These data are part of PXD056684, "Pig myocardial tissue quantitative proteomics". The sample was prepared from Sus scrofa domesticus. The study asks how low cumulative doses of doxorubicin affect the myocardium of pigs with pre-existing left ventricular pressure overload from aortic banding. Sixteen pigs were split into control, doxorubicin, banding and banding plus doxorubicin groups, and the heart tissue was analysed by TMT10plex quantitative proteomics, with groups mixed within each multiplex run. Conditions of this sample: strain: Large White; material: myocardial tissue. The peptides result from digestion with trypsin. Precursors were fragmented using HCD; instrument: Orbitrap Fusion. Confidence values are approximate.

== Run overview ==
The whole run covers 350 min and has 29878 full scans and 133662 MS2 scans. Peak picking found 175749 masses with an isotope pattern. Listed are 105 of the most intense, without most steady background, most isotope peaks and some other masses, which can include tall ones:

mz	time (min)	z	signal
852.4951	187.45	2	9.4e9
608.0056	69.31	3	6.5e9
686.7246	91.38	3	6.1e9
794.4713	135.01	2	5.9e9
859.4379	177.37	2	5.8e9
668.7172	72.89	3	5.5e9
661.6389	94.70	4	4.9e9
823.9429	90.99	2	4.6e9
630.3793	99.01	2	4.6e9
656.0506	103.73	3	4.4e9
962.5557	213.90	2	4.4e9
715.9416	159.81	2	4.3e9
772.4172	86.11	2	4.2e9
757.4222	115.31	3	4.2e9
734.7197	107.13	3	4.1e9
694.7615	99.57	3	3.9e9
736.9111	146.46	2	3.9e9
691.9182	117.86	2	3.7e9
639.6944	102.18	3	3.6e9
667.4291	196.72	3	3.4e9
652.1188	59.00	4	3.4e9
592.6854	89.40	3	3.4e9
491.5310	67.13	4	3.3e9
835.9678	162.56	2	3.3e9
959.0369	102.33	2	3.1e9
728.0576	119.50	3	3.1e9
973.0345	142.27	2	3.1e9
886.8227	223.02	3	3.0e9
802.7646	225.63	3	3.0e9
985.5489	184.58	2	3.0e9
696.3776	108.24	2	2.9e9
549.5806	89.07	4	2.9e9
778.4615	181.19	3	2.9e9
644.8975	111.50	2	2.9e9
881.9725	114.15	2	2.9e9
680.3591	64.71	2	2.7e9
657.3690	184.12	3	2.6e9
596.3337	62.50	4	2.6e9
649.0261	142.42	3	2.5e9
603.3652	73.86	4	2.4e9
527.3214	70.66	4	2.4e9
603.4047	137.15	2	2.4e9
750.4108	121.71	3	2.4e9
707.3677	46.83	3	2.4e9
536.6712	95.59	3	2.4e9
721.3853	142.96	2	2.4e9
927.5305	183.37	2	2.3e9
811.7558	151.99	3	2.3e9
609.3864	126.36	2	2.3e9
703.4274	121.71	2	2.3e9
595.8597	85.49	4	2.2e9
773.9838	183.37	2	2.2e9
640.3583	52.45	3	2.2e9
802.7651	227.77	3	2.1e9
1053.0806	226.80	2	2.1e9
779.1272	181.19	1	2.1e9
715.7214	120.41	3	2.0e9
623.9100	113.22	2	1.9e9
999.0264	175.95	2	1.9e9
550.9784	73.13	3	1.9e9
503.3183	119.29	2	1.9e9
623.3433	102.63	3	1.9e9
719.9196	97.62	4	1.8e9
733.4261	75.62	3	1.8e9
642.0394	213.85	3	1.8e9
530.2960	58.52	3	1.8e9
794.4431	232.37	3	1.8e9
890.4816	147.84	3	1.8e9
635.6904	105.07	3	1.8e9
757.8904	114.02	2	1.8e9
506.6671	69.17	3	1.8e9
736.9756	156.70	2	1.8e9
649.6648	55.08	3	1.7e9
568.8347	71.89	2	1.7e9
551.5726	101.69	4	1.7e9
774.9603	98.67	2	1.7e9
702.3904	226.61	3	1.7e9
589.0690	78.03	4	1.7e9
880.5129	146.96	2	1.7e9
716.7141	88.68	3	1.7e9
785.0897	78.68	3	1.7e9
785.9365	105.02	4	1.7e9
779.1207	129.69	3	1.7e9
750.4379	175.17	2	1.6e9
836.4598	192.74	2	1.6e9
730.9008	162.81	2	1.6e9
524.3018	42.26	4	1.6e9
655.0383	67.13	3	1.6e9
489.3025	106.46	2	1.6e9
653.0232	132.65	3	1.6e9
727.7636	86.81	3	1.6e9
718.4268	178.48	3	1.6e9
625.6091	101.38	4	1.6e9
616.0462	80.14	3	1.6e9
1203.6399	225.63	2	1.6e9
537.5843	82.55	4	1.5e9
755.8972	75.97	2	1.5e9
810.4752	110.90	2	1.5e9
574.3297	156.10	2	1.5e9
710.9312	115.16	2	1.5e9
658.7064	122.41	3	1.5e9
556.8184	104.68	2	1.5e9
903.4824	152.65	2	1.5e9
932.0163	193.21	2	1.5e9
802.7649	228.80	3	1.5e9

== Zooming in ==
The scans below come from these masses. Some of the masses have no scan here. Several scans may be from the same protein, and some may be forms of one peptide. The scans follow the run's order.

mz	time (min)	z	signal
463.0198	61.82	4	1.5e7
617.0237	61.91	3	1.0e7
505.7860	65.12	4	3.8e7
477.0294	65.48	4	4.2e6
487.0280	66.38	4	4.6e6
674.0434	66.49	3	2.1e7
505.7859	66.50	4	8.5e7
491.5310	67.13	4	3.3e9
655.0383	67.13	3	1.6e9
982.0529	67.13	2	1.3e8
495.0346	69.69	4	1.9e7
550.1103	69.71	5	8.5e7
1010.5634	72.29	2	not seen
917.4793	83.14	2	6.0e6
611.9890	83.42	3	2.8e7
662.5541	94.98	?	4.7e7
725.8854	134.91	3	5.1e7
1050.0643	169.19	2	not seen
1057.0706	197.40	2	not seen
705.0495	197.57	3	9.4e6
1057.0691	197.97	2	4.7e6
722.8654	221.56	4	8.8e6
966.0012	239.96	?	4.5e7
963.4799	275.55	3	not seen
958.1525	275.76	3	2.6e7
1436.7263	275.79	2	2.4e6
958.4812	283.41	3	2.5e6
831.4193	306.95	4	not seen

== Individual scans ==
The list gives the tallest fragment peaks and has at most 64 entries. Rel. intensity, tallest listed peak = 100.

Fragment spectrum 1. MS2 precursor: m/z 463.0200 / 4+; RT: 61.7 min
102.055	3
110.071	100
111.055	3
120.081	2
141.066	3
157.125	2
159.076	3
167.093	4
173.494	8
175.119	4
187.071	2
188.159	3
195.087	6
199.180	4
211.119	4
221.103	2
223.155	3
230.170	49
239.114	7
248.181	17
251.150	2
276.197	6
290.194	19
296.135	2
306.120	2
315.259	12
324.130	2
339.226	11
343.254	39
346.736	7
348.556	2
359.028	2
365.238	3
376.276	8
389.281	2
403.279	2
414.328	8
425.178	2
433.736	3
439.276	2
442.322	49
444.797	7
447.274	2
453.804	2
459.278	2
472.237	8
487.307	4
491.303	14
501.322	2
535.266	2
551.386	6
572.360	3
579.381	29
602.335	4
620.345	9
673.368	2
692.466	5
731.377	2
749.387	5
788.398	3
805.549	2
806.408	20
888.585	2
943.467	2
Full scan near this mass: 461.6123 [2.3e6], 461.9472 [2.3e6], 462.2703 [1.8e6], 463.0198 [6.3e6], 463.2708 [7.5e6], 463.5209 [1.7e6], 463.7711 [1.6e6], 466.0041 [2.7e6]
Peak identities: 102.06 = Imm-E | 110.07 = Imm-H | 159.08 = int. GE-CO | 167.09 = int. HG-CO | 187.07 = int. GE | 195.09 = int. HG | 211.12 = int. TH-CO | 221.10 = int. TH-H2O | 223.16 = int. HI-CO | 230.17 = whole tag | 239.11 = int. TH | 251.15 = int. HI | 290.19 = b3++ | 296.14 = int. THG | 306.12 = int. HGE-H2O | 315.26 = a1 | 324.13 = int. HGE | 343.25 = b1 | 346.74 = b4++ | 348.56 = b7+++ | 403.28 = b5++ | 414.33 = a2 | 425.18 = int. THGE | 442.32 = b2 | 444.80 = b6-H2O++ | 453.80 = b6++ | 472.24 = y6++ | 487.31 = int. EK(tmt) | 491.30 = y2 | 551.39 = a3 | 579.38 = b3 | 602.34 = y3-H2O | 620.35 = y3 | 673.37 = int. GEEK(tmt) | 692.47 = b4 | 731.38 = y4-H2O | 749.39 = y4 | 788.40 = y5-H2O | 805.55 = b5 | 806.41 = y5 | 888.59 = b6-H2O | 943.47 = y6
Best hit: (tmt)-LVHIITHGEEK(tmt)D - 99%
From: MYL2 (MYL2, Q8MHY0)

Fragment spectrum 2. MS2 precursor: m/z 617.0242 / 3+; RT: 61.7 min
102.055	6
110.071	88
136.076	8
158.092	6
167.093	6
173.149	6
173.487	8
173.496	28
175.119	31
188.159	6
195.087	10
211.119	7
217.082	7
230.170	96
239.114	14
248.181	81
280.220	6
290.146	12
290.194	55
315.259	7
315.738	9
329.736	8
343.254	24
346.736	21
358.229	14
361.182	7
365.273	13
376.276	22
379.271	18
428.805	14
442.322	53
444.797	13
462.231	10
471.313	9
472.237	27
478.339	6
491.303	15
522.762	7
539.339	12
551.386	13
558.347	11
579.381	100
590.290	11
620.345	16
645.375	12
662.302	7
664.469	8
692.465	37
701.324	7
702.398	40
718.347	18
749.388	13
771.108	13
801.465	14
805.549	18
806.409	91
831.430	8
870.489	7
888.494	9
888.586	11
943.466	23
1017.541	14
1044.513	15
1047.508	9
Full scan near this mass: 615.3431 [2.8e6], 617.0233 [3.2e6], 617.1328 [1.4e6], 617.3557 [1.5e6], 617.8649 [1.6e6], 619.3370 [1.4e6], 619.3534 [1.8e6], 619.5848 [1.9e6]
The same neutral mass as scan 1, in a different charge state and at about the same time. Shared peaks include scan 1's b4++, b5, y2, y3, y4, y5, y6 and y6++.
Peak identities: 102.06 = Imm-E | 110.07 = Imm-H | 167.09 = int. HG-CO | 195.09 = int. HG | 211.12 = int. TH-CO | 230.17 = whole tag | 239.11 = int. TH | 290.19 = b3++ | 315.26 = a1 | 343.25 = b1 | 346.74 = b4++ | 442.32 = b2 | 444.80 = b6-H2O++ | 472.24 = y6++ | 491.30 = y2 | 522.76 = y7++ | 551.39 = a3 | 579.38 = b3 | 620.35 = y3 | 664.47 = a4 | 692.47 = b4 | 749.39 = y4 | 805.55 = b5 | 806.41 = y5 | 888.59 = b6-H2O | 943.47 = y6 | 1044.51 = y7
Best hit: (tmt)-LVHIITHGEEK(tmt)D - 99%
From: MYL2 (MYL2, Q8MHY0)

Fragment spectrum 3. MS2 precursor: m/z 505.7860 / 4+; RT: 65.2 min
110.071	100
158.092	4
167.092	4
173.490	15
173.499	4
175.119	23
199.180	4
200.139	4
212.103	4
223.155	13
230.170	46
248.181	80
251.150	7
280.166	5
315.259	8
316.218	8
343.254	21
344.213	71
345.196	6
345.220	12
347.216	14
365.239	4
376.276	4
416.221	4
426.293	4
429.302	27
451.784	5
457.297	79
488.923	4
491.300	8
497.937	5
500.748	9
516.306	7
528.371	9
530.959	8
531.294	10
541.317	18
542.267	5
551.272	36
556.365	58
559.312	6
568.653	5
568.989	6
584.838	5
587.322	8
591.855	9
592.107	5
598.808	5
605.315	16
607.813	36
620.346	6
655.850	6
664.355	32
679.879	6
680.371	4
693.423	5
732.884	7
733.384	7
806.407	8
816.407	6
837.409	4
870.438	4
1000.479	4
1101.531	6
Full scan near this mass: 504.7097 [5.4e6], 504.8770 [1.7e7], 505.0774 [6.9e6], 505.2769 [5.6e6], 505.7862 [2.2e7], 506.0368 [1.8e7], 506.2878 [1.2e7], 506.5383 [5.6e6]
Compared with scan 1, this peptide measures about 171.06 Da heavier. The peaks in common include scan 1's y2, y3 and y5.
Peak identities: 110.07 = Imm-H | 223.16 = int. HI-CO | 230.17 = whole tag | 251.15 = int. HI | 316.22 = a1 | 344.21 = b1 | 347.22 = b4++ | 429.30 = a2 | 451.78 = b6-NH3++ | 457.30 = b2 | 488.92 = y10+++ | 491.30 = y2 | 500.75 = y6++ | 528.37 = a3 | 542.27 = y7-H2O++ | 551.27 = y7++ | 556.37 = b3 | 598.81 = y8-H2O++ | 607.81 = y8++ | 620.35 = y3 | 664.36 = y9++ | 693.42 = b4 | 732.88 = y10++ | 733.38 = y10++ isotope | 806.41 = y5 | 1000.48 = y6 | 1101.53 = y7
Best hit: (tmt)-NLVHIITH(cam)GEEK(tmt)D - 75% / anything else - 25%
From: MYL2 (MYL2, Q8MHY0), if the peptide is right

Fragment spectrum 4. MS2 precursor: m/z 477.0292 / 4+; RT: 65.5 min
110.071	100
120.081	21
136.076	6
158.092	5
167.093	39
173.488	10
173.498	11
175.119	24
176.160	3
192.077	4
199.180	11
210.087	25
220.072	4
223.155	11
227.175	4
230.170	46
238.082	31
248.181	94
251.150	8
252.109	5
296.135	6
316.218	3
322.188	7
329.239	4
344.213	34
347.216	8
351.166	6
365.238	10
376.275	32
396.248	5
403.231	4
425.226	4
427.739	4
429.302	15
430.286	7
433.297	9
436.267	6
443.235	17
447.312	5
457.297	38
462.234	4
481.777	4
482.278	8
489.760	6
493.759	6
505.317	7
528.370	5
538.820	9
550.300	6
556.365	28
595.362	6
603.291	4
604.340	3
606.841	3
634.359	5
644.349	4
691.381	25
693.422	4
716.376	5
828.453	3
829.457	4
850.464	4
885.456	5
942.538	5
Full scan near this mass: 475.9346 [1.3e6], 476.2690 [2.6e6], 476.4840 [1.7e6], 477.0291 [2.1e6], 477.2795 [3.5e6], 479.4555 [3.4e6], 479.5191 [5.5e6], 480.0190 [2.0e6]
Peak identities: 110.07 = Imm-H | 199.18 = int. II-CO | 223.16 = int. HI-CO | 227.18 = int. II | 230.17 = whole tag | 251.15 = int. HI | 252.11 = int. H(cam)G | 296.14 = int. TH(cam) | 316.22 = a1 | 344.21 = b1 | 347.22 = b4++ | 376.28 = y1 | 429.30 = a2 | 443.24 = y5++ | 457.30 = b2 | 493.76 = y6++ | 505.32 = y2 | 528.37 = a3 | 550.30 = y7++ | 556.37 = b3 | 606.84 = y8++ | 634.36 = y3 | 691.38 = y4 | 693.42 = b4 | 885.46 = y5
Best hit: (tmt)-NLVHIITH(cam)GEEK(tmt) - 75% / anything else - 25%
From: MYL2 (MYL2, Q8MHY0), if the peptide is right

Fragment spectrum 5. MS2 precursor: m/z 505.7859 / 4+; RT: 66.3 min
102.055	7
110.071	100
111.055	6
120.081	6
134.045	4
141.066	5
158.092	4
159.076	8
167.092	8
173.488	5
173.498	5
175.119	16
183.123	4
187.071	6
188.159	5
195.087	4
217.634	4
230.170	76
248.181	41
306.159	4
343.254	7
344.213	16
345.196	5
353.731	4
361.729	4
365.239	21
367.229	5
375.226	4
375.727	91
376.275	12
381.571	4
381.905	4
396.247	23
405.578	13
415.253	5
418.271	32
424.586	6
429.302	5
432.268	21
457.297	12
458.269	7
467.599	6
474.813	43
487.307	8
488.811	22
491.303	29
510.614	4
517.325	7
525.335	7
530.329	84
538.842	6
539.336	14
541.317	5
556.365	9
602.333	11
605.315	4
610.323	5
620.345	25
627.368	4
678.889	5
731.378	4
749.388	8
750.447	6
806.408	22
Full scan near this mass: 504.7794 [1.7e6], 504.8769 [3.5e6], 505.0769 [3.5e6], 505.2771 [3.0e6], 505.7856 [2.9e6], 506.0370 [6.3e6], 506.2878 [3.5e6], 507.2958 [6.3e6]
Relative to scan 1, the neutral mass is about 171.06 Da heavier. Recurring here: that scan's y2, y3, y4 and y5. Shifted by that mass, divided by the ion's charge: that scan's b3 to 750.45 (b4 here), b3++ to 375.73 (b4++ here), b4++ to 432.27 (b5++ here), b5++ to 488.81 (b6++ here), b6++ to 539.34 (b7++ here).
Peak identities: 102.06 = Imm-E | 110.07 = Imm-H | 134.05 = y1 | 159.08 = int. GE-CO | 167.09 = int. HG-CO | 187.07 = int. GE | 195.09 = int. HG | 230.17 = whole tag | 344.21 = b1 | 375.73 = b4++ | 405.58 = b8+++ | 424.59 = b9+++ | 429.30 = a2 | 432.27 = b5++ | 457.30 = b2 | 467.60 = b10+++ | 487.31 = int. EK(tmt) | 488.81 = b6++ | 491.30 = y2 | 510.61 = b11+++ | 530.33 = b7-H2O++ | 539.34 = b7++ | 556.37 = b3 | 602.33 = y3-H2O | 620.35 = y3 | 627.37 = b9-H2O++ | 731.38 = y4-H2O | 749.39 = y4 | 750.45 = b4 | 806.41 = y5
Best hit: (tmt)-NLVH(cam)IITHGEEK(tmt)D - 90%
From: MYL2 (MYL2, Q8MHY0)

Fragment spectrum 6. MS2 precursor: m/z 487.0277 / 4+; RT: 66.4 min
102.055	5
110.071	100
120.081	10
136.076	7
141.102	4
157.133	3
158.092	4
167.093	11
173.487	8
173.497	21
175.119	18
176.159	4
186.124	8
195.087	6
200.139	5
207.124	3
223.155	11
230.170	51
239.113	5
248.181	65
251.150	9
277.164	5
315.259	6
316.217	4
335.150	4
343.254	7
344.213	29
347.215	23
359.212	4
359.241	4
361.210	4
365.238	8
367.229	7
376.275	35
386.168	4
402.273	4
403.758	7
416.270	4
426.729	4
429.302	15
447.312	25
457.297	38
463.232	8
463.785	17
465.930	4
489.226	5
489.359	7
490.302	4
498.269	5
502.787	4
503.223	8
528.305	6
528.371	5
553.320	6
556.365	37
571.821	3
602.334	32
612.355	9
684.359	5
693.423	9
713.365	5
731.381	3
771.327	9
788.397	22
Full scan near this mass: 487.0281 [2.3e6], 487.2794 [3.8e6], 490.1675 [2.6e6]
Compared with scan 5, this peptide measures about 75.03 Da lighter. Recurring here: scan 5's b1, b2 and b3. Moved by the same mass: scan 5's y5 to 731.38 (y4 here).
Peak identities: 102.06 = Imm-E | 110.07 = Imm-H | 167.09 = int. HG-CO | 195.09 = int. HG | 223.16 = int. HI-CO | 230.17 = whole tag | 239.11 = int. TH | 251.15 = int. HI | 316.22 = a1 | 344.21 = b1 | 347.22 = b4++ | 403.76 = b5++ | 429.30 = a2 | 457.30 = b2 | 463.23 = y6++ | 528.37 = a3 | 556.37 = b3 | 602.33 = y3 | 693.42 = b4 | 713.37 = y4-H2O | 731.38 = y4 | 788.40 = y5
Best hit: (tmt)-NLVHIITHGEEK(tmt)D(-h2o) - 55% / (tmt)-NLVHIITHGEE(-h2o)K(tmt)D - 30% / (tmt)-NLVHIITHGE(-h2o)EK(tmt)D - 5%
Same sequence; the site is what is uncertain.
From: MYL2 (MYL2, Q8MHY0)

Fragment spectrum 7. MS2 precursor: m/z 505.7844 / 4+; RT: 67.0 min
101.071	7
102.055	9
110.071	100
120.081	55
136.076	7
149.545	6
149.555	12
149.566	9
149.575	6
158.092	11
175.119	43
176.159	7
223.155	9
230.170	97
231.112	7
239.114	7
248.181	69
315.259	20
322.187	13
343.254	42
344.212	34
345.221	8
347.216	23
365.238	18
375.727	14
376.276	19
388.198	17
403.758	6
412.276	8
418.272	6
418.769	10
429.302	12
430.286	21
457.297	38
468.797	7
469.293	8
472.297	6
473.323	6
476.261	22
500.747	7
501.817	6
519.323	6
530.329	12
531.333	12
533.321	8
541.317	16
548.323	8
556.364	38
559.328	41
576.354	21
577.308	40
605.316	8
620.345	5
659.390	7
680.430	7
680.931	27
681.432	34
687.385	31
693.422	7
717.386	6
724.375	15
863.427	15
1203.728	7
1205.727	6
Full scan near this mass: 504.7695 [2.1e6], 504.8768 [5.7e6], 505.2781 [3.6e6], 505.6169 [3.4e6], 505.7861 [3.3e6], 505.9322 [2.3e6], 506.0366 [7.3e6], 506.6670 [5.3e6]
Peak identities: 102.06 = Imm-E | 110.07 = Imm-H | 230.17 = whole tag | 344.21 = b1 | 347.22 = b4++ | 403.76 = b5++ | 429.30 = a2 | 457.30 = b2 | 500.75 = y6++ | 501.82 = b7-H2O++ | 556.36 = b3 | 620.35 = y3 | 693.42 = b4 | 724.38 = y10-NH3++ | 863.43 = y5
Best hit: (tmt)-NLVHIITHGE(cam)EK(tmt)D - 40% / (tmt)-NLVHIITH(cam)GEEK(tmt)D - 25% / (tmt)-NLVHIITHGEEK(tmt)D(cam) - 5% / anything else - 30%
Same sequence; the site is what is uncertain.
From: MYL2 (MYL2, Q8MHY0), if the peptide is right

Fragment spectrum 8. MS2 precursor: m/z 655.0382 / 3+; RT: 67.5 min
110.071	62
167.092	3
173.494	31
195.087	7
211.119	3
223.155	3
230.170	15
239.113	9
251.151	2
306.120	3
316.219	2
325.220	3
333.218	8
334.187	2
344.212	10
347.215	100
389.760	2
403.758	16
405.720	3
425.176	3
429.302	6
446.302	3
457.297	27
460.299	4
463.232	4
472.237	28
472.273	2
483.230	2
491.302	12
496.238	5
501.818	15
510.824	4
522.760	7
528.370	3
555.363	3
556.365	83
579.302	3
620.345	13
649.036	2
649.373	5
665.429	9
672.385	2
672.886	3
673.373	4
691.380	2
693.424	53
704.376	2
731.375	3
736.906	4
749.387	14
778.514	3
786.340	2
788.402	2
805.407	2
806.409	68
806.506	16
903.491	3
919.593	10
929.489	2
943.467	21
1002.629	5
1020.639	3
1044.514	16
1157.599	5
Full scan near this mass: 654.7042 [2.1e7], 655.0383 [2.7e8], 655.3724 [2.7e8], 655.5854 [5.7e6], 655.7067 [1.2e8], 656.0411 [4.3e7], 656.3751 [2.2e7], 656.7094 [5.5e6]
Against scan 5, this peptide measures about 57.02 Da lighter. Recurring here: that scan's b1, b2, b3, y2, y3, y4 and y5. Moved by the same mass, divided by the ion's charge: scan 5's b4 to 693.42, b4++ to 347.22, b5++ to 403.76, b6++ to 460.30, b7++ to 510.82.
Peak identities: 110.07 = Imm-H | 167.09 = int. HG-CO | 195.09 = int. HG | 211.12 = int. TH-CO | 223.16 = int. HI-CO | 230.17 = whole tag | 239.11 = int. TH | 251.15 = int. HI | 316.22 = a1 | 344.21 = b1 | 347.22 = b4++ | 403.76 = b5++ | 425.18 = int. THGE | 429.30 = a2 | 457.30 = b2 | 460.30 = b6++ | 463.23 = y6-H2O++ | 472.24 = y6++ | 491.30 = y2 | 501.82 = b7-H2O++ | 510.82 = b7++ | 522.76 = y7++ | 528.37 = a3 | 556.37 = b3 | 579.30 = y8++ | 620.35 = y3 | 649.04 = p-H2O+++ | 665.43 = a4 | 672.39 = b10++ | 672.89 = b10++ isotope | 673.37 = int. GEEK(tmt) | 693.42 = b4 | 704.38 = y10++ | 731.38 = y4-H2O | 736.91 = b11++ | 749.39 = y4 | 778.51 = a5 | 788.40 = y5-H2O | 806.41 = y5 | 806.51 = b5 | 919.59 = b6 | 943.47 = y6 | 1002.63 = b7-H2O | 1020.64 = b7 | 1044.51 = y7 | 1157.60 = y8
Best hit: (tmt)-NLVHIITHGEEK(tmt)D - 99%
From: MYL2 (MYL2, Q8MHY0)

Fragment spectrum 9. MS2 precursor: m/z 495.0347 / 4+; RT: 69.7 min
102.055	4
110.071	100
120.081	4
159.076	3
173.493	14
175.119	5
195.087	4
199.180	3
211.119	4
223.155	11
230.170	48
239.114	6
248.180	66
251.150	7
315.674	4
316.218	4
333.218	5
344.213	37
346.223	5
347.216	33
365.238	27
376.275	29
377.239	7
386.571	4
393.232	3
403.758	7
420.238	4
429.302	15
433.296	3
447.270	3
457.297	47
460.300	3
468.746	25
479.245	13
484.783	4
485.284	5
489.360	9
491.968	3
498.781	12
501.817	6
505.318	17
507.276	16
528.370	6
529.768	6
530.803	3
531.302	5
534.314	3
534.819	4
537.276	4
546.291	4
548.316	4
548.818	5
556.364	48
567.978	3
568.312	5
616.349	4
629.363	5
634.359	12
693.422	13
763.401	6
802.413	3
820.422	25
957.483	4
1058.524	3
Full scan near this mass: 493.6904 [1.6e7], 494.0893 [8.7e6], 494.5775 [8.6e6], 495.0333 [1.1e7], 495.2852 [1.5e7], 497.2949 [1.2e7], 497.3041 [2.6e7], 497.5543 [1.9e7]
Peak identities: no ion series assigned
Best hit: unidentified

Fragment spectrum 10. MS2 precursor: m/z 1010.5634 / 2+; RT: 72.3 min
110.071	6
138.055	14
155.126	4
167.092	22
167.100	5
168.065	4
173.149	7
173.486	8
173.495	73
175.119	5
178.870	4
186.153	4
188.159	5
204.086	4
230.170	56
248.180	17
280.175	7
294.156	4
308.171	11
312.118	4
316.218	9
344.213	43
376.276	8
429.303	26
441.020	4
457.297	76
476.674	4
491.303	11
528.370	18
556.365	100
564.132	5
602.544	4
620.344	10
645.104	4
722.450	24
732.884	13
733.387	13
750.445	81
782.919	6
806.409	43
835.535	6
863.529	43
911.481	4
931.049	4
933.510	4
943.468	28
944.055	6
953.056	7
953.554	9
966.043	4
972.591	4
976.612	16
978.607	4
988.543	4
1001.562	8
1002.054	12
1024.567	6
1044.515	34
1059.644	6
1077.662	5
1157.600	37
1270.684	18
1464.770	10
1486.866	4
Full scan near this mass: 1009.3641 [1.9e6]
Same neutral mass as scan 5, in a different charge state, but 6 min later. Recurring here: that scan's b1, b2, b3, b4, y2, y3 and y5.
Peak identities: 110.07 = Imm-H | 230.17 = whole tag | 280.18 = int. H(cam)I-CO | 294.16 = int. VH(cam) | 308.17 = int. H(cam)I | 316.22 = a1 | 344.21 = b1 | 429.30 = a2 | 457.30 = b2 | 491.30 = y2 | 528.37 = a3 | 556.37 = b3 | 620.34 = y3 | 722.45 = a4 | 732.88 = y10++ | 733.39 = y10++ isotope | 750.45 = b4 | 806.41 = y5 | 835.54 = a5 | 863.53 = b5 | 943.47 = y6 | 976.61 = b6 | 1001.56 = p-H2O++ | 1002.05 = p-NH3++ | 1044.52 = y7 | 1059.64 = b7-H2O | 1077.66 = b7 | 1157.60 = y8 | 1270.68 = y9 | 1464.77 = y10
Best hit: (tmt)-NLVH(cam)IITHGEEK(tmt)D - 90%
From: MYL2 (MYL2, Q8MHY0)

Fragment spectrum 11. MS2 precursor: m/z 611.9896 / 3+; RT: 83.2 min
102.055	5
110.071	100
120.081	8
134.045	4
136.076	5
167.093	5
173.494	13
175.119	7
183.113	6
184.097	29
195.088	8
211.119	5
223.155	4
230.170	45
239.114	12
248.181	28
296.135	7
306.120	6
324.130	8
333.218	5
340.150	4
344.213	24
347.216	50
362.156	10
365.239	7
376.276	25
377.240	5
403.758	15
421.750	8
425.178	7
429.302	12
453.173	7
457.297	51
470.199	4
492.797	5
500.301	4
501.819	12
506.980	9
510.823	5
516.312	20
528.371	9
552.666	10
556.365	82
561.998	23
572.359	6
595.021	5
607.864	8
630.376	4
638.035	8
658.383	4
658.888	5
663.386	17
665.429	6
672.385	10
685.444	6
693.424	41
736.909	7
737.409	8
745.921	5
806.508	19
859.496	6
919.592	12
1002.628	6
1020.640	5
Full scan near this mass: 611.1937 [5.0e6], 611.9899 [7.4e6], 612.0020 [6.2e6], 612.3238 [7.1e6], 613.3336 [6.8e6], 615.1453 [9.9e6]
Against scan 8, the neutral mass is about 129.15 Da lighter. The peaks in common include that scan's b4++, b5, b5++, b6, b7, b7++, b10++ and b11++. Shifted by that mass: that scan's y2 to 362.16.
Peak identities: 102.06 = Imm-E | 110.07 = Imm-H | 134.05 = y1 | 167.09 = int. HG-CO | 195.09 = int. HG | 211.12 = int. TH-CO | 230.17 = whole tag | 239.11 = int. TH | 296.14 = int. THG | 306.12 = int. HGE-H2O | 324.13 = int. HGE | 344.21 = b1 | 347.22 = b4++ | 362.16 = y2 | 403.76 = b5++ | 425.18 = int. THGE | 429.30 = a2 | 453.17 = int. HGEE | 457.30 = b2 | 501.82 = b7-H2O++ | 510.82 = b7++ | 528.37 = a3 | 556.37 = b3 | 607.86 = b9++ | 663.39 = b10-H2O++ | 665.43 = a4 | 672.39 = b10++ | 693.42 = b4 | 736.91 = b11++ | 737.41 = b11++ isotope | 806.51 = b5 | 919.59 = b6 | 1002.63 = b7-H2O | 1020.64 = b7
Best hit: (tmt)-NLVHIITHGEEK(succ)D - 90%
From: MYL2 (MYL2, Q8MHY0)

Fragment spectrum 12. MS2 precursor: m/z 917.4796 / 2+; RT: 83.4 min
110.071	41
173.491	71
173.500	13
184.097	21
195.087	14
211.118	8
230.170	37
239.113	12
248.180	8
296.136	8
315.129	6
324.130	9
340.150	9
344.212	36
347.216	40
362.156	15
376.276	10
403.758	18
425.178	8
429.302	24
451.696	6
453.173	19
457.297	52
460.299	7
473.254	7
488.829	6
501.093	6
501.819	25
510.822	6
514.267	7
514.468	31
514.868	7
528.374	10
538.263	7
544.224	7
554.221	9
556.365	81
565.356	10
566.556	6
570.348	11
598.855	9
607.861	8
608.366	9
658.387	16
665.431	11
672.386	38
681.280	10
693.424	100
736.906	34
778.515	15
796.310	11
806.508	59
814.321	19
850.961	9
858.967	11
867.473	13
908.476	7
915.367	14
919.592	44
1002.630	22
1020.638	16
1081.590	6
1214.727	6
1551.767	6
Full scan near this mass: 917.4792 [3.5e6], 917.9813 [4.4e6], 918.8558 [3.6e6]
The same neutral mass as scan 11, at another charge and at about the same time. Recurring here: that scan's b5, b6, b7, b7++, b9++, b10++, b11++ and y2.
Peak identities: 110.07 = Imm-H | 195.09 = int. HG | 211.12 = int. TH-CO | 230.17 = whole tag | 239.11 = int. TH | 296.14 = int. THG | 324.13 = int. HGE | 344.21 = b1 | 362.16 = y2 | 425.18 = int. THGE | 429.30 = a2 | 453.17 = int. HGEE | 457.30 = b2 | 460.30 = b6++ | 501.82 = b7-H2O++ | 510.82 = b7++ | 528.37 = a3 | 544.22 = int. GEEK(succ) | 556.37 = b3 | 570.35 = b8-H2O++ | 598.86 = b9-H2O++ | 607.86 = b9++ | 608.37 = b9++ isotope | 665.43 = a4 | 672.39 = b10++ | 693.42 = b4 | 736.91 = b11++ | 778.52 = a5 | 796.31 = y6-H2O | 806.51 = b5 | 814.32 = y6 | 850.96 = b12++ | 908.48 = p-H2O++ | 915.37 = y7 | 919.59 = b6 | 1002.63 = b7-H2O | 1020.64 = b7 | 1214.73 = b9
Best hit: (tmt)-NLVHIITHGEEK(succ)D - 90%
From: MYL2 (MYL2, Q8MHY0)

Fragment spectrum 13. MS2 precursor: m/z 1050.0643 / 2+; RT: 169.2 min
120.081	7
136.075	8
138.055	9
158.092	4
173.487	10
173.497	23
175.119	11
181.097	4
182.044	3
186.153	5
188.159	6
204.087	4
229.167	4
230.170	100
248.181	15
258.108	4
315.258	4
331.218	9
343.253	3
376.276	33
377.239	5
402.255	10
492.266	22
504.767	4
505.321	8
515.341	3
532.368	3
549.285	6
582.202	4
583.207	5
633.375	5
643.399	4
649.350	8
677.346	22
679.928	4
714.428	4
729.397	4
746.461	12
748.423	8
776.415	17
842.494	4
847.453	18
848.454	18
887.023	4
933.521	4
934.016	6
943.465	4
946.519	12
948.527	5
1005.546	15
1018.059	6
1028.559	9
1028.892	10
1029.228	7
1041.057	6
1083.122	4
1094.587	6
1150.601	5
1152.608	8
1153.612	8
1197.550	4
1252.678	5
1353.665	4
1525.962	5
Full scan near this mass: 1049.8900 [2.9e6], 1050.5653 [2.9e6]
Peak identities: no ion series assigned
Best hit: no peptide assigned
Some peaks fit a peptide that may have been co-isolated: (tmt)-FDGQVAVFGSDLQEK(tmt) [z=2] - 376.28 = y1 | 492.27 = b2 | 505.32 = y2 | 549.29 = b3 | 633.38 = y3 | 677.35 = b4 | 746.46 = y4 | 776.42 = b5 | 847.45 = b6 | 946.52 = b7 | 1005.55 = y7 | 1152.61 = y8

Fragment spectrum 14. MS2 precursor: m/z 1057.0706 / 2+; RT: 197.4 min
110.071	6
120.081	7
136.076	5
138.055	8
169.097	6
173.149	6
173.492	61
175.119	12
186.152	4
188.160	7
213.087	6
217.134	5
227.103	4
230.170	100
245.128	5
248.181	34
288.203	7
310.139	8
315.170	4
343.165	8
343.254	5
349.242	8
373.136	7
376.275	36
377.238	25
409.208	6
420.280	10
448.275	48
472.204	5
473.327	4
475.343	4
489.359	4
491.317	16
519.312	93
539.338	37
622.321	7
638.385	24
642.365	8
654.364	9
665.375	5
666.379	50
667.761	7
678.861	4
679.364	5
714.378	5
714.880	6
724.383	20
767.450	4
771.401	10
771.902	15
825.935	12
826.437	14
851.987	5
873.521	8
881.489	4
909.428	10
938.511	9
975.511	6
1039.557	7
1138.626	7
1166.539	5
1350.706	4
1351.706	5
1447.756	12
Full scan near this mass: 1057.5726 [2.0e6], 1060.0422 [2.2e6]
Peak identities: 120.08 = Imm-F | 136.08 = Imm-Y | 213.09 = int. PD | 217.13 = int. FP-CO | 230.17 = whole tag | 245.13 = int. FP | 310.14 = int. PPD | 349.24 = a1 | 376.28 = y1 | 377.24 = b1 | 409.21 = int. PPDV | 420.28 = a2 | 448.28 = b2 | 491.32 = a3 | 519.31 = b3 | 539.34 = y2 | 638.39 = a4 | 654.36 = y3 | 666.38 = b4 | 724.38 = y11++ | 767.45 = y4 | 881.49 = y5 | 938.51 = y6 | 975.51 = b7 | 1039.56 = y7 | 1138.63 = y8 | 1350.71 = y10 | 1351.71 = y10 isotope | 1447.76 = y11
Best hit: (tmt)-FAAFPPDVTGNLDYK(tmt) - 99%
From: MYL2 (MYL2, Q8MHY0)

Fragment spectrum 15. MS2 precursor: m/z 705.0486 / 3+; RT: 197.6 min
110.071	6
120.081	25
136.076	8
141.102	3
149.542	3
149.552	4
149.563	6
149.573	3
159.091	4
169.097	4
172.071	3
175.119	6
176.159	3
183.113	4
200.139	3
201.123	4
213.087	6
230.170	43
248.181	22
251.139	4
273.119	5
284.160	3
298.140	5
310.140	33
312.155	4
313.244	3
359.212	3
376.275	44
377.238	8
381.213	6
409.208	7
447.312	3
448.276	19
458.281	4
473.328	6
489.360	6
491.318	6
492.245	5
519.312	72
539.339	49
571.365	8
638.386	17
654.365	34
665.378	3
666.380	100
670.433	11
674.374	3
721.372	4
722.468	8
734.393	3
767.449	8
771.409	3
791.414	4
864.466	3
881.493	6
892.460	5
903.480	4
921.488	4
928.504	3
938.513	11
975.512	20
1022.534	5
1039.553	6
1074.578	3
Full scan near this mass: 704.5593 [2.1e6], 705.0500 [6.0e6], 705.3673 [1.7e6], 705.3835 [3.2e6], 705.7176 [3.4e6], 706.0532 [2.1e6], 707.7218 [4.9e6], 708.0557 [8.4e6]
The same neutral mass as scan 14, in a different charge state and at about the same time. Shared peaks include that scan's b7, y1, y2, y3, y4, y5, y6 and y7.
Peak identities: 120.08 = Imm-F | 136.08 = Imm-Y | 172.07 = int. GN | 183.11 = int. VT-H2O | 201.12 = int. VT | 213.09 = int. PD | 230.17 = whole tag | 273.12 = int. TGN | 310.14 = int. PPD | 312.16 = int. PDV | 376.28 = y1 | 377.24 = b1 | 409.21 = int. PPDV | 448.28 = b2 | 491.32 = a3 | 519.31 = b3 | 539.34 = y2 | 638.39 = a4 | 654.37 = y3 | 666.38 = b4 | 767.45 = y4 | 864.47 = y5-NH3 | 881.49 = y5 | 921.49 = y6-NH3 | 938.51 = y6 | 975.51 = b7 | 1022.53 = y7-NH3 | 1039.55 = y7 | 1074.58 = b8
Best hit: (tmt)-FAAFPPDVTGNLDYK(tmt) - 99%
From: MYL2 (MYL2, Q8MHY0)

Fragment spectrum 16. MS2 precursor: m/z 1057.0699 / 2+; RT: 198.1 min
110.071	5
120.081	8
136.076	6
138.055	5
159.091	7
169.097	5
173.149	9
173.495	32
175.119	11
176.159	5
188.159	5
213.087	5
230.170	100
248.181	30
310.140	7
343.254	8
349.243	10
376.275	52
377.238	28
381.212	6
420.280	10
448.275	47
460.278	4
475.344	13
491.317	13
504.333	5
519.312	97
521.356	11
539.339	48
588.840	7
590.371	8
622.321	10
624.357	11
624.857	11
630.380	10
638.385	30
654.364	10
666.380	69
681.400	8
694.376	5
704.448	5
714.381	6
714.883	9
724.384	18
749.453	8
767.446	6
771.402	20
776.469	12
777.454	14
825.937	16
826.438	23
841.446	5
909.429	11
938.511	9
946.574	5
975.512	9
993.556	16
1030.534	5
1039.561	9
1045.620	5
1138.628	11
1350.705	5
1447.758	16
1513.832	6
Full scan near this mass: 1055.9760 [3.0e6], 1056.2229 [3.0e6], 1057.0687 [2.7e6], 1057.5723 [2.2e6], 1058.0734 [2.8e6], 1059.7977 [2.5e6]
Same neutral mass as scan 15, at another charge. The peaks in common include that scan's b4, b7, y1, y2, y3, y4, y6 and y7.
Peak identities: 120.08 = Imm-F | 136.08 = Imm-Y | 213.09 = int. PD | 230.17 = whole tag | 310.14 = int. PPD | 349.24 = a1 | 376.28 = y1 | 377.24 = b1 | 420.28 = a2 | 448.28 = b2 | 491.32 = a3 | 519.31 = b3 | 539.34 = y2 | 638.39 = a4 | 654.36 = y3 | 666.38 = b4 | 724.38 = y11++ | 767.45 = y4 | 938.51 = y6 | 975.51 = b7 | 1039.56 = y7 | 1138.63 = y8 | 1350.71 = y10 | 1447.76 = y11
Best hit: (tmt)-FAAFPPDVTGNLDYK(tmt) - 99%
From: MYL2 (MYL2, Q8MHY0)

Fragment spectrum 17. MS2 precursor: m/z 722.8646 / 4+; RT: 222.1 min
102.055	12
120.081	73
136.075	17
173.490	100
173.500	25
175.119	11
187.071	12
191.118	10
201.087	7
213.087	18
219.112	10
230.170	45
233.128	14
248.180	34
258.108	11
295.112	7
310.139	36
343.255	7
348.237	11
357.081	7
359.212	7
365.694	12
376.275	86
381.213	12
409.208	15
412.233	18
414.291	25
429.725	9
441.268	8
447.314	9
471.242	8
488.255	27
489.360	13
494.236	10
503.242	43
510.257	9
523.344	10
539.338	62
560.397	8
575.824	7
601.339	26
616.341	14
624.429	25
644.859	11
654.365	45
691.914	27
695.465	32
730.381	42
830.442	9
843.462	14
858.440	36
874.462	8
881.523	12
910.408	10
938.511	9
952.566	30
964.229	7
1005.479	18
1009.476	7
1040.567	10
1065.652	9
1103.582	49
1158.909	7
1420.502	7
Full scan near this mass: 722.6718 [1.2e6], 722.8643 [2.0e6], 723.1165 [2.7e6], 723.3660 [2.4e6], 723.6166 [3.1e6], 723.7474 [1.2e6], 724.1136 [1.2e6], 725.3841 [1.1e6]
Relative to scan 14, the neutral mass is about 775.30 Da heavier. Shared peaks include scan 14's y1, y2, y3 and y6.
Peak identities: 102.06 = Imm-E | 120.08 = Imm-F | 136.08 = Imm-Y | 230.17 = whole tag | 310.14 = int. PPD | 359.21 = b1 | 376.28 = y1 | 409.21 = int. PPDV | 488.26 = b2 | 510.26 = int. PPDVT | 539.34 = y2 | 601.34 = b3 | 654.37 = y3 | 730.38 = b4 | 830.44 = a5 | 858.44 = b5 | 938.51 = y6 | 1005.48 = b6
Best hit: (tmt)-EEIEQM(ox)FAAFPPDVTGNLDYK(tmt) - 99%
From: MYL2 (MYL2, Q8MHY0)

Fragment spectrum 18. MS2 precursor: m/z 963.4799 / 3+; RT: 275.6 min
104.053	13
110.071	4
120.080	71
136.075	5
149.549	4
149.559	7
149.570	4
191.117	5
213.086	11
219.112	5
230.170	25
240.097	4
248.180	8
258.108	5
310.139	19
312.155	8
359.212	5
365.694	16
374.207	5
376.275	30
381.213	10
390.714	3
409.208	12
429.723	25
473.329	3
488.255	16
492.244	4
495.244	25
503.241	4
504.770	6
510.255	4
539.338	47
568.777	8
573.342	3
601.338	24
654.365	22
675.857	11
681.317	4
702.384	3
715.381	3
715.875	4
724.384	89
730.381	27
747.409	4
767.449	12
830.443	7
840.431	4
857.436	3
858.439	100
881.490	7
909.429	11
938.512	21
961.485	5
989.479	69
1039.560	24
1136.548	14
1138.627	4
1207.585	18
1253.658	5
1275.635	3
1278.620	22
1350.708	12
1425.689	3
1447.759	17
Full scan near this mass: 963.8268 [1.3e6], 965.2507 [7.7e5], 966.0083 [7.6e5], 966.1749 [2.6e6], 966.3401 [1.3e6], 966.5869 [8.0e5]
Same neutral mass as scan 17, in a different charge state, but 53 min later. A modification may sit on another residue here, which would move the fragments between the two sites. Shared peaks include scan 17's b2, b3, b4, b5, y1, y2, y3 and y6.
Peak identities: 104.05 = Imm-M | 120.08 = Imm-F | 136.08 = Imm-Y | 191.12 = int. FA-CO | 213.09 = int. PD | 219.11 = int. FA | 230.17 = whole tag | 240.10 = int. EQ-H2O | 258.11 = int. EQ | 312.16 = int. PDV | 359.21 = b1 | 376.28 = y1 | 488.26 = b2 | 539.34 = y2 | 573.34 = a3 | 601.34 = b3 | 654.37 = y3 | 675.86 = y10++ | 702.38 = a4 | 730.38 = b4 | 767.45 = y4 | 830.44 = a5 | 840.43 = b5-H2O | 858.44 = b5 | 881.49 = y5 | 938.51 = y6 | 961.49 = a6 | 989.48 = b6 | 1039.56 = y7 | 1136.55 = b7 | 1138.63 = y8 | 1207.59 = b8 | 1253.66 = y9 | 1278.62 = b9 | 1350.71 = y10 | 1425.69 = b10
Best hit: (tmt)-EEIEQMFAAFP(ox)PDVTGNLDYK(tmt) - 90%
From: MYL2 (MYL2, Q8MHY0)

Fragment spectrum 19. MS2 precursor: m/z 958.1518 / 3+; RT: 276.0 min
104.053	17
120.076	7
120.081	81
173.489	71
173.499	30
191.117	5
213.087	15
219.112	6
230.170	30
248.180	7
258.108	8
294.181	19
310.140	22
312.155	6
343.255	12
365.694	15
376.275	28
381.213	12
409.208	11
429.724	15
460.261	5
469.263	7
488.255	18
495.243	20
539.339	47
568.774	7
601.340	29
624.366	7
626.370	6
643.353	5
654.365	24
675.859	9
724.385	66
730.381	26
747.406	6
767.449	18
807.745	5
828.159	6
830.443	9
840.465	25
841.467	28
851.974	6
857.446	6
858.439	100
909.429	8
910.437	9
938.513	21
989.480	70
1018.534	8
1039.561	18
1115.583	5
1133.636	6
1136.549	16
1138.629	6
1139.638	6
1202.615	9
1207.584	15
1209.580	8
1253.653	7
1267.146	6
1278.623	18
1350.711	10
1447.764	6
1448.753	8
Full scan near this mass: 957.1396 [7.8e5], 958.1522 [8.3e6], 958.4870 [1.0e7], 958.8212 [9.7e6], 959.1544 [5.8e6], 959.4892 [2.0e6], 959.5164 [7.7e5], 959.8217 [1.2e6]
Compared with scan 18, this peptide measures about 15.98 Da lighter. Shared peaks include scan 18's y3, y4, y6, y7, y8, y9, y10 and y10++.
Peak identities: 104.05 = Imm-M | 120.08 = Imm-F | 191.12 = int. FA-CO | 213.09 = int. PD | 219.11 = int. FA | 230.17 = whole tag | 258.11 = int. EQ | 310.14 = int. PPD | 312.16 = int. PDV | 376.28 = y1 | 409.21 = int. PPDV | 460.26 = a2 | 488.26 = b2 | 539.34 = y2 | 601.34 = b3 | 654.37 = y3 | 675.86 = y10++ | 724.39 = y11++ | 730.38 = b4 | 767.45 = y4 | 830.44 = a5 | 858.44 = b5 | 938.51 = y6 | 989.48 = b6 | 1039.56 = y7 | 1136.55 = b7 | 1138.63 = y8 | 1139.64 = y8 isotope | 1207.58 = b8 | 1253.65 = y9 | 1278.62 = b9 | 1350.71 = y10 | 1447.76 = y11
Best hit: (tmt)-EEIEQMFAAFPPDVTGNLDYK(tmt) - 99%
From: MYL2 (MYL2, Q8MHY0)

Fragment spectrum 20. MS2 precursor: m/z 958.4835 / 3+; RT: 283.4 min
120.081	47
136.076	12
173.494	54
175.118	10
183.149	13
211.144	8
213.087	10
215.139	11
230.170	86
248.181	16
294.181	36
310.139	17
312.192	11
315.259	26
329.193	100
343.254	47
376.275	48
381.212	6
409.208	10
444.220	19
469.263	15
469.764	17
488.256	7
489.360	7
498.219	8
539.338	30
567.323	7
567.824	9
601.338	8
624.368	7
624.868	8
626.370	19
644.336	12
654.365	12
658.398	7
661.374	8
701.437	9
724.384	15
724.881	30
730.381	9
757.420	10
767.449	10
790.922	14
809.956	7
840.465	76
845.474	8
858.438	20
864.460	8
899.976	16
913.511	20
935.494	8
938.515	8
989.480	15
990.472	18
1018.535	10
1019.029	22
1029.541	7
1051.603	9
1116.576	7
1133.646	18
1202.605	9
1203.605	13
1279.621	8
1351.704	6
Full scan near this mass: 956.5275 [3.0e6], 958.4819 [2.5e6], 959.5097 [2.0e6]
Peak identities: 120.08 = Imm-F | 136.08 = Imm-Y | 230.17 = whole tag | 310.14 = int. PPD | 376.28 = y1 | 409.21 = int. PPDV | 469.76 = y6++ | 488.26 = b2 | 539.34 = y2 | 601.34 = b3 | 654.37 = y3 | 724.38 = y11++ | 724.88 = y11++ isotope | 730.38 = b4 | 767.45 = y4 | 858.44 = b5 | 864.46 = y5-NH3 | 938.52 = y6 | 989.48 = b6
Best hit: (tmt)-EEIEQMFAAFPPDVTGNLDYK(tmt) picked at isotope +1 - 55% / anything else - 45%
From: MYL2 (MYL2, Q8MHY0), if the peptide is right

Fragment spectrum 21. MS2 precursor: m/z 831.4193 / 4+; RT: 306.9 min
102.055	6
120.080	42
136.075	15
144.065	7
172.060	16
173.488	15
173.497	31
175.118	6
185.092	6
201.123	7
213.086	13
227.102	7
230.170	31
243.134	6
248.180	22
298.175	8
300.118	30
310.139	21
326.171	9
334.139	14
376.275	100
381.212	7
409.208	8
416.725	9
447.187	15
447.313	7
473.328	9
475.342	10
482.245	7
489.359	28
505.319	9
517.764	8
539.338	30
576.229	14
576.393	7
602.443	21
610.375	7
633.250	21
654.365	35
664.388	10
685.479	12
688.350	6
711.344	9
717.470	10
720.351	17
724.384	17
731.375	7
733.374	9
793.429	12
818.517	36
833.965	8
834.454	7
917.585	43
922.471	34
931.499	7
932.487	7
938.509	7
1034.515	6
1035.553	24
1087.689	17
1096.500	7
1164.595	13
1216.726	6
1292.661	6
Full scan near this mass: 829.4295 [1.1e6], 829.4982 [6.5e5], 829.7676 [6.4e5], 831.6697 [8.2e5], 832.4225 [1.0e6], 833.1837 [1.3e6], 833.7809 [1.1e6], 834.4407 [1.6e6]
Relative to scan 17, the neutral mass is about 434.22 Da heavier. The peaks in common include scan 17's y1, y2, y3 and y6. Shifted by that mass: that scan's b1 to 793.43 (b4 here), b2 to 922.47 (b5 here), b3 to 1035.55 (b6 here), b4 to 1164.60 (b7 here), b5 to 1292.66 (b8 here).
Peak identities: 102.06 = Imm-E | 120.08 = Imm-F | 136.08 = Imm-Y | 230.17 = whole tag | 310.14 = int. PPD | 376.28 = y1 | 409.21 = int. PPDV | 539.34 = y2 | 654.37 = y3 | 664.39 = b3 | 711.34 = b9-H2O++ | 720.35 = b9++ | 724.38 = y11++ | 793.43 = b4 | 922.47 = b5 | 938.51 = y6 | 1035.55 = b6 | 1164.60 = b7 | 1292.66 = b8
Best hit: (tmt)-FSK(lac)EEIEQM(ox)FAAFPPDVTGNLDYK(tmt) - 75% / anything else - 25%
From: MYL2 (MYL2, Q8MHY0), if the peptide is right

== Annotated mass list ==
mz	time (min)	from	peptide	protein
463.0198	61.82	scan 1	(tmt)-LVHIITHGEEK(tmt)D	MYL2
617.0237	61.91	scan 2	(tmt)-LVHIITHGEEK(tmt)D	MYL2
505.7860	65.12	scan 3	(tmt)-NLVHIITH(cam)GEEK(tmt)D (uncertain)	MYL2, if the peptide is right
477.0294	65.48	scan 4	(tmt)-NLVHIITH(cam)GEEK(tmt) (uncertain)	MYL2, if the peptide is right
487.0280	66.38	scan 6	(tmt)-NLVHIITHGEEK(tmt)D(-h2o) (site uncertain)	MYL2
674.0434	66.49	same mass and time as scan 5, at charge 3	(tmt)-NLVH(cam)IITHGEEK(tmt)D	MYL2
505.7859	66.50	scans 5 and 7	(tmt)-NLVH(cam)IITHGEEK(tmt)D	MYL2
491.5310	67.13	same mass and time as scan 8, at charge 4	(tmt)-NLVHIITHGEEK(tmt)D	MYL2
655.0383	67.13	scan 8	(tmt)-NLVHIITHGEEK(tmt)D	MYL2
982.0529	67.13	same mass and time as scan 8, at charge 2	(tmt)-NLVHIITHGEEK(tmt)D	MYL2
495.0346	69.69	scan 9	unlabelled	-
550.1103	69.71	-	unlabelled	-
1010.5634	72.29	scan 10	(tmt)-NLVH(cam)IITHGEEK(tmt)D	MYL2
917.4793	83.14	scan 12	(tmt)-NLVHIITHGEEK(succ)D	MYL2
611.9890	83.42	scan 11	(tmt)-NLVHIITHGEEK(succ)D	MYL2
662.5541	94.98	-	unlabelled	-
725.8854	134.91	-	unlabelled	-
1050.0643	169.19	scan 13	unlabelled	-
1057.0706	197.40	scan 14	(tmt)-FAAFPPDVTGNLDYK(tmt)	MYL2
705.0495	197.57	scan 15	(tmt)-FAAFPPDVTGNLDYK(tmt)	MYL2
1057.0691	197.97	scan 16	(tmt)-FAAFPPDVTGNLDYK(tmt)	MYL2
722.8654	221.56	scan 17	(tmt)-EEIEQM(ox)FAAFPPDVTGNLDYK(tmt)	MYL2
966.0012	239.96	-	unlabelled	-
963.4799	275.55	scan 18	(tmt)-EEIEQMFAAFP(ox)PDVTGNLDYK(tmt)	MYL2
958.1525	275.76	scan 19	(tmt)-EEIEQMFAAFPPDVTGNLDYK(tmt)	MYL2
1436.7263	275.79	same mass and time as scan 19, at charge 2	(tmt)-EEIEQMFAAFPPDVTGNLDYK(tmt)	MYL2
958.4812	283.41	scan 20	(tmt)-EEIEQMFAAFPPDVTGNLDYK(tmt) picked at isotope +1 (uncertain)	MYL2, if the peptide is right
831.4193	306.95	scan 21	(tmt)-FSK(lac)EEIEQM(ox)FAAFPPDVTGNLDYK(tmt) (uncertain)	MYL2, if the peptide is right

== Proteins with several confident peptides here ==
- Scans 1, 2, 5, 6, 8, 10, 11, 12, 14, 15, 16, 17, 18 and 19: 4 peptides of MYL2 (MYL2, Q8MHY0). These scans cover residues 133-166 of its 166 residues. Scans 3, 4, 7, 20 and 21 may belong here too.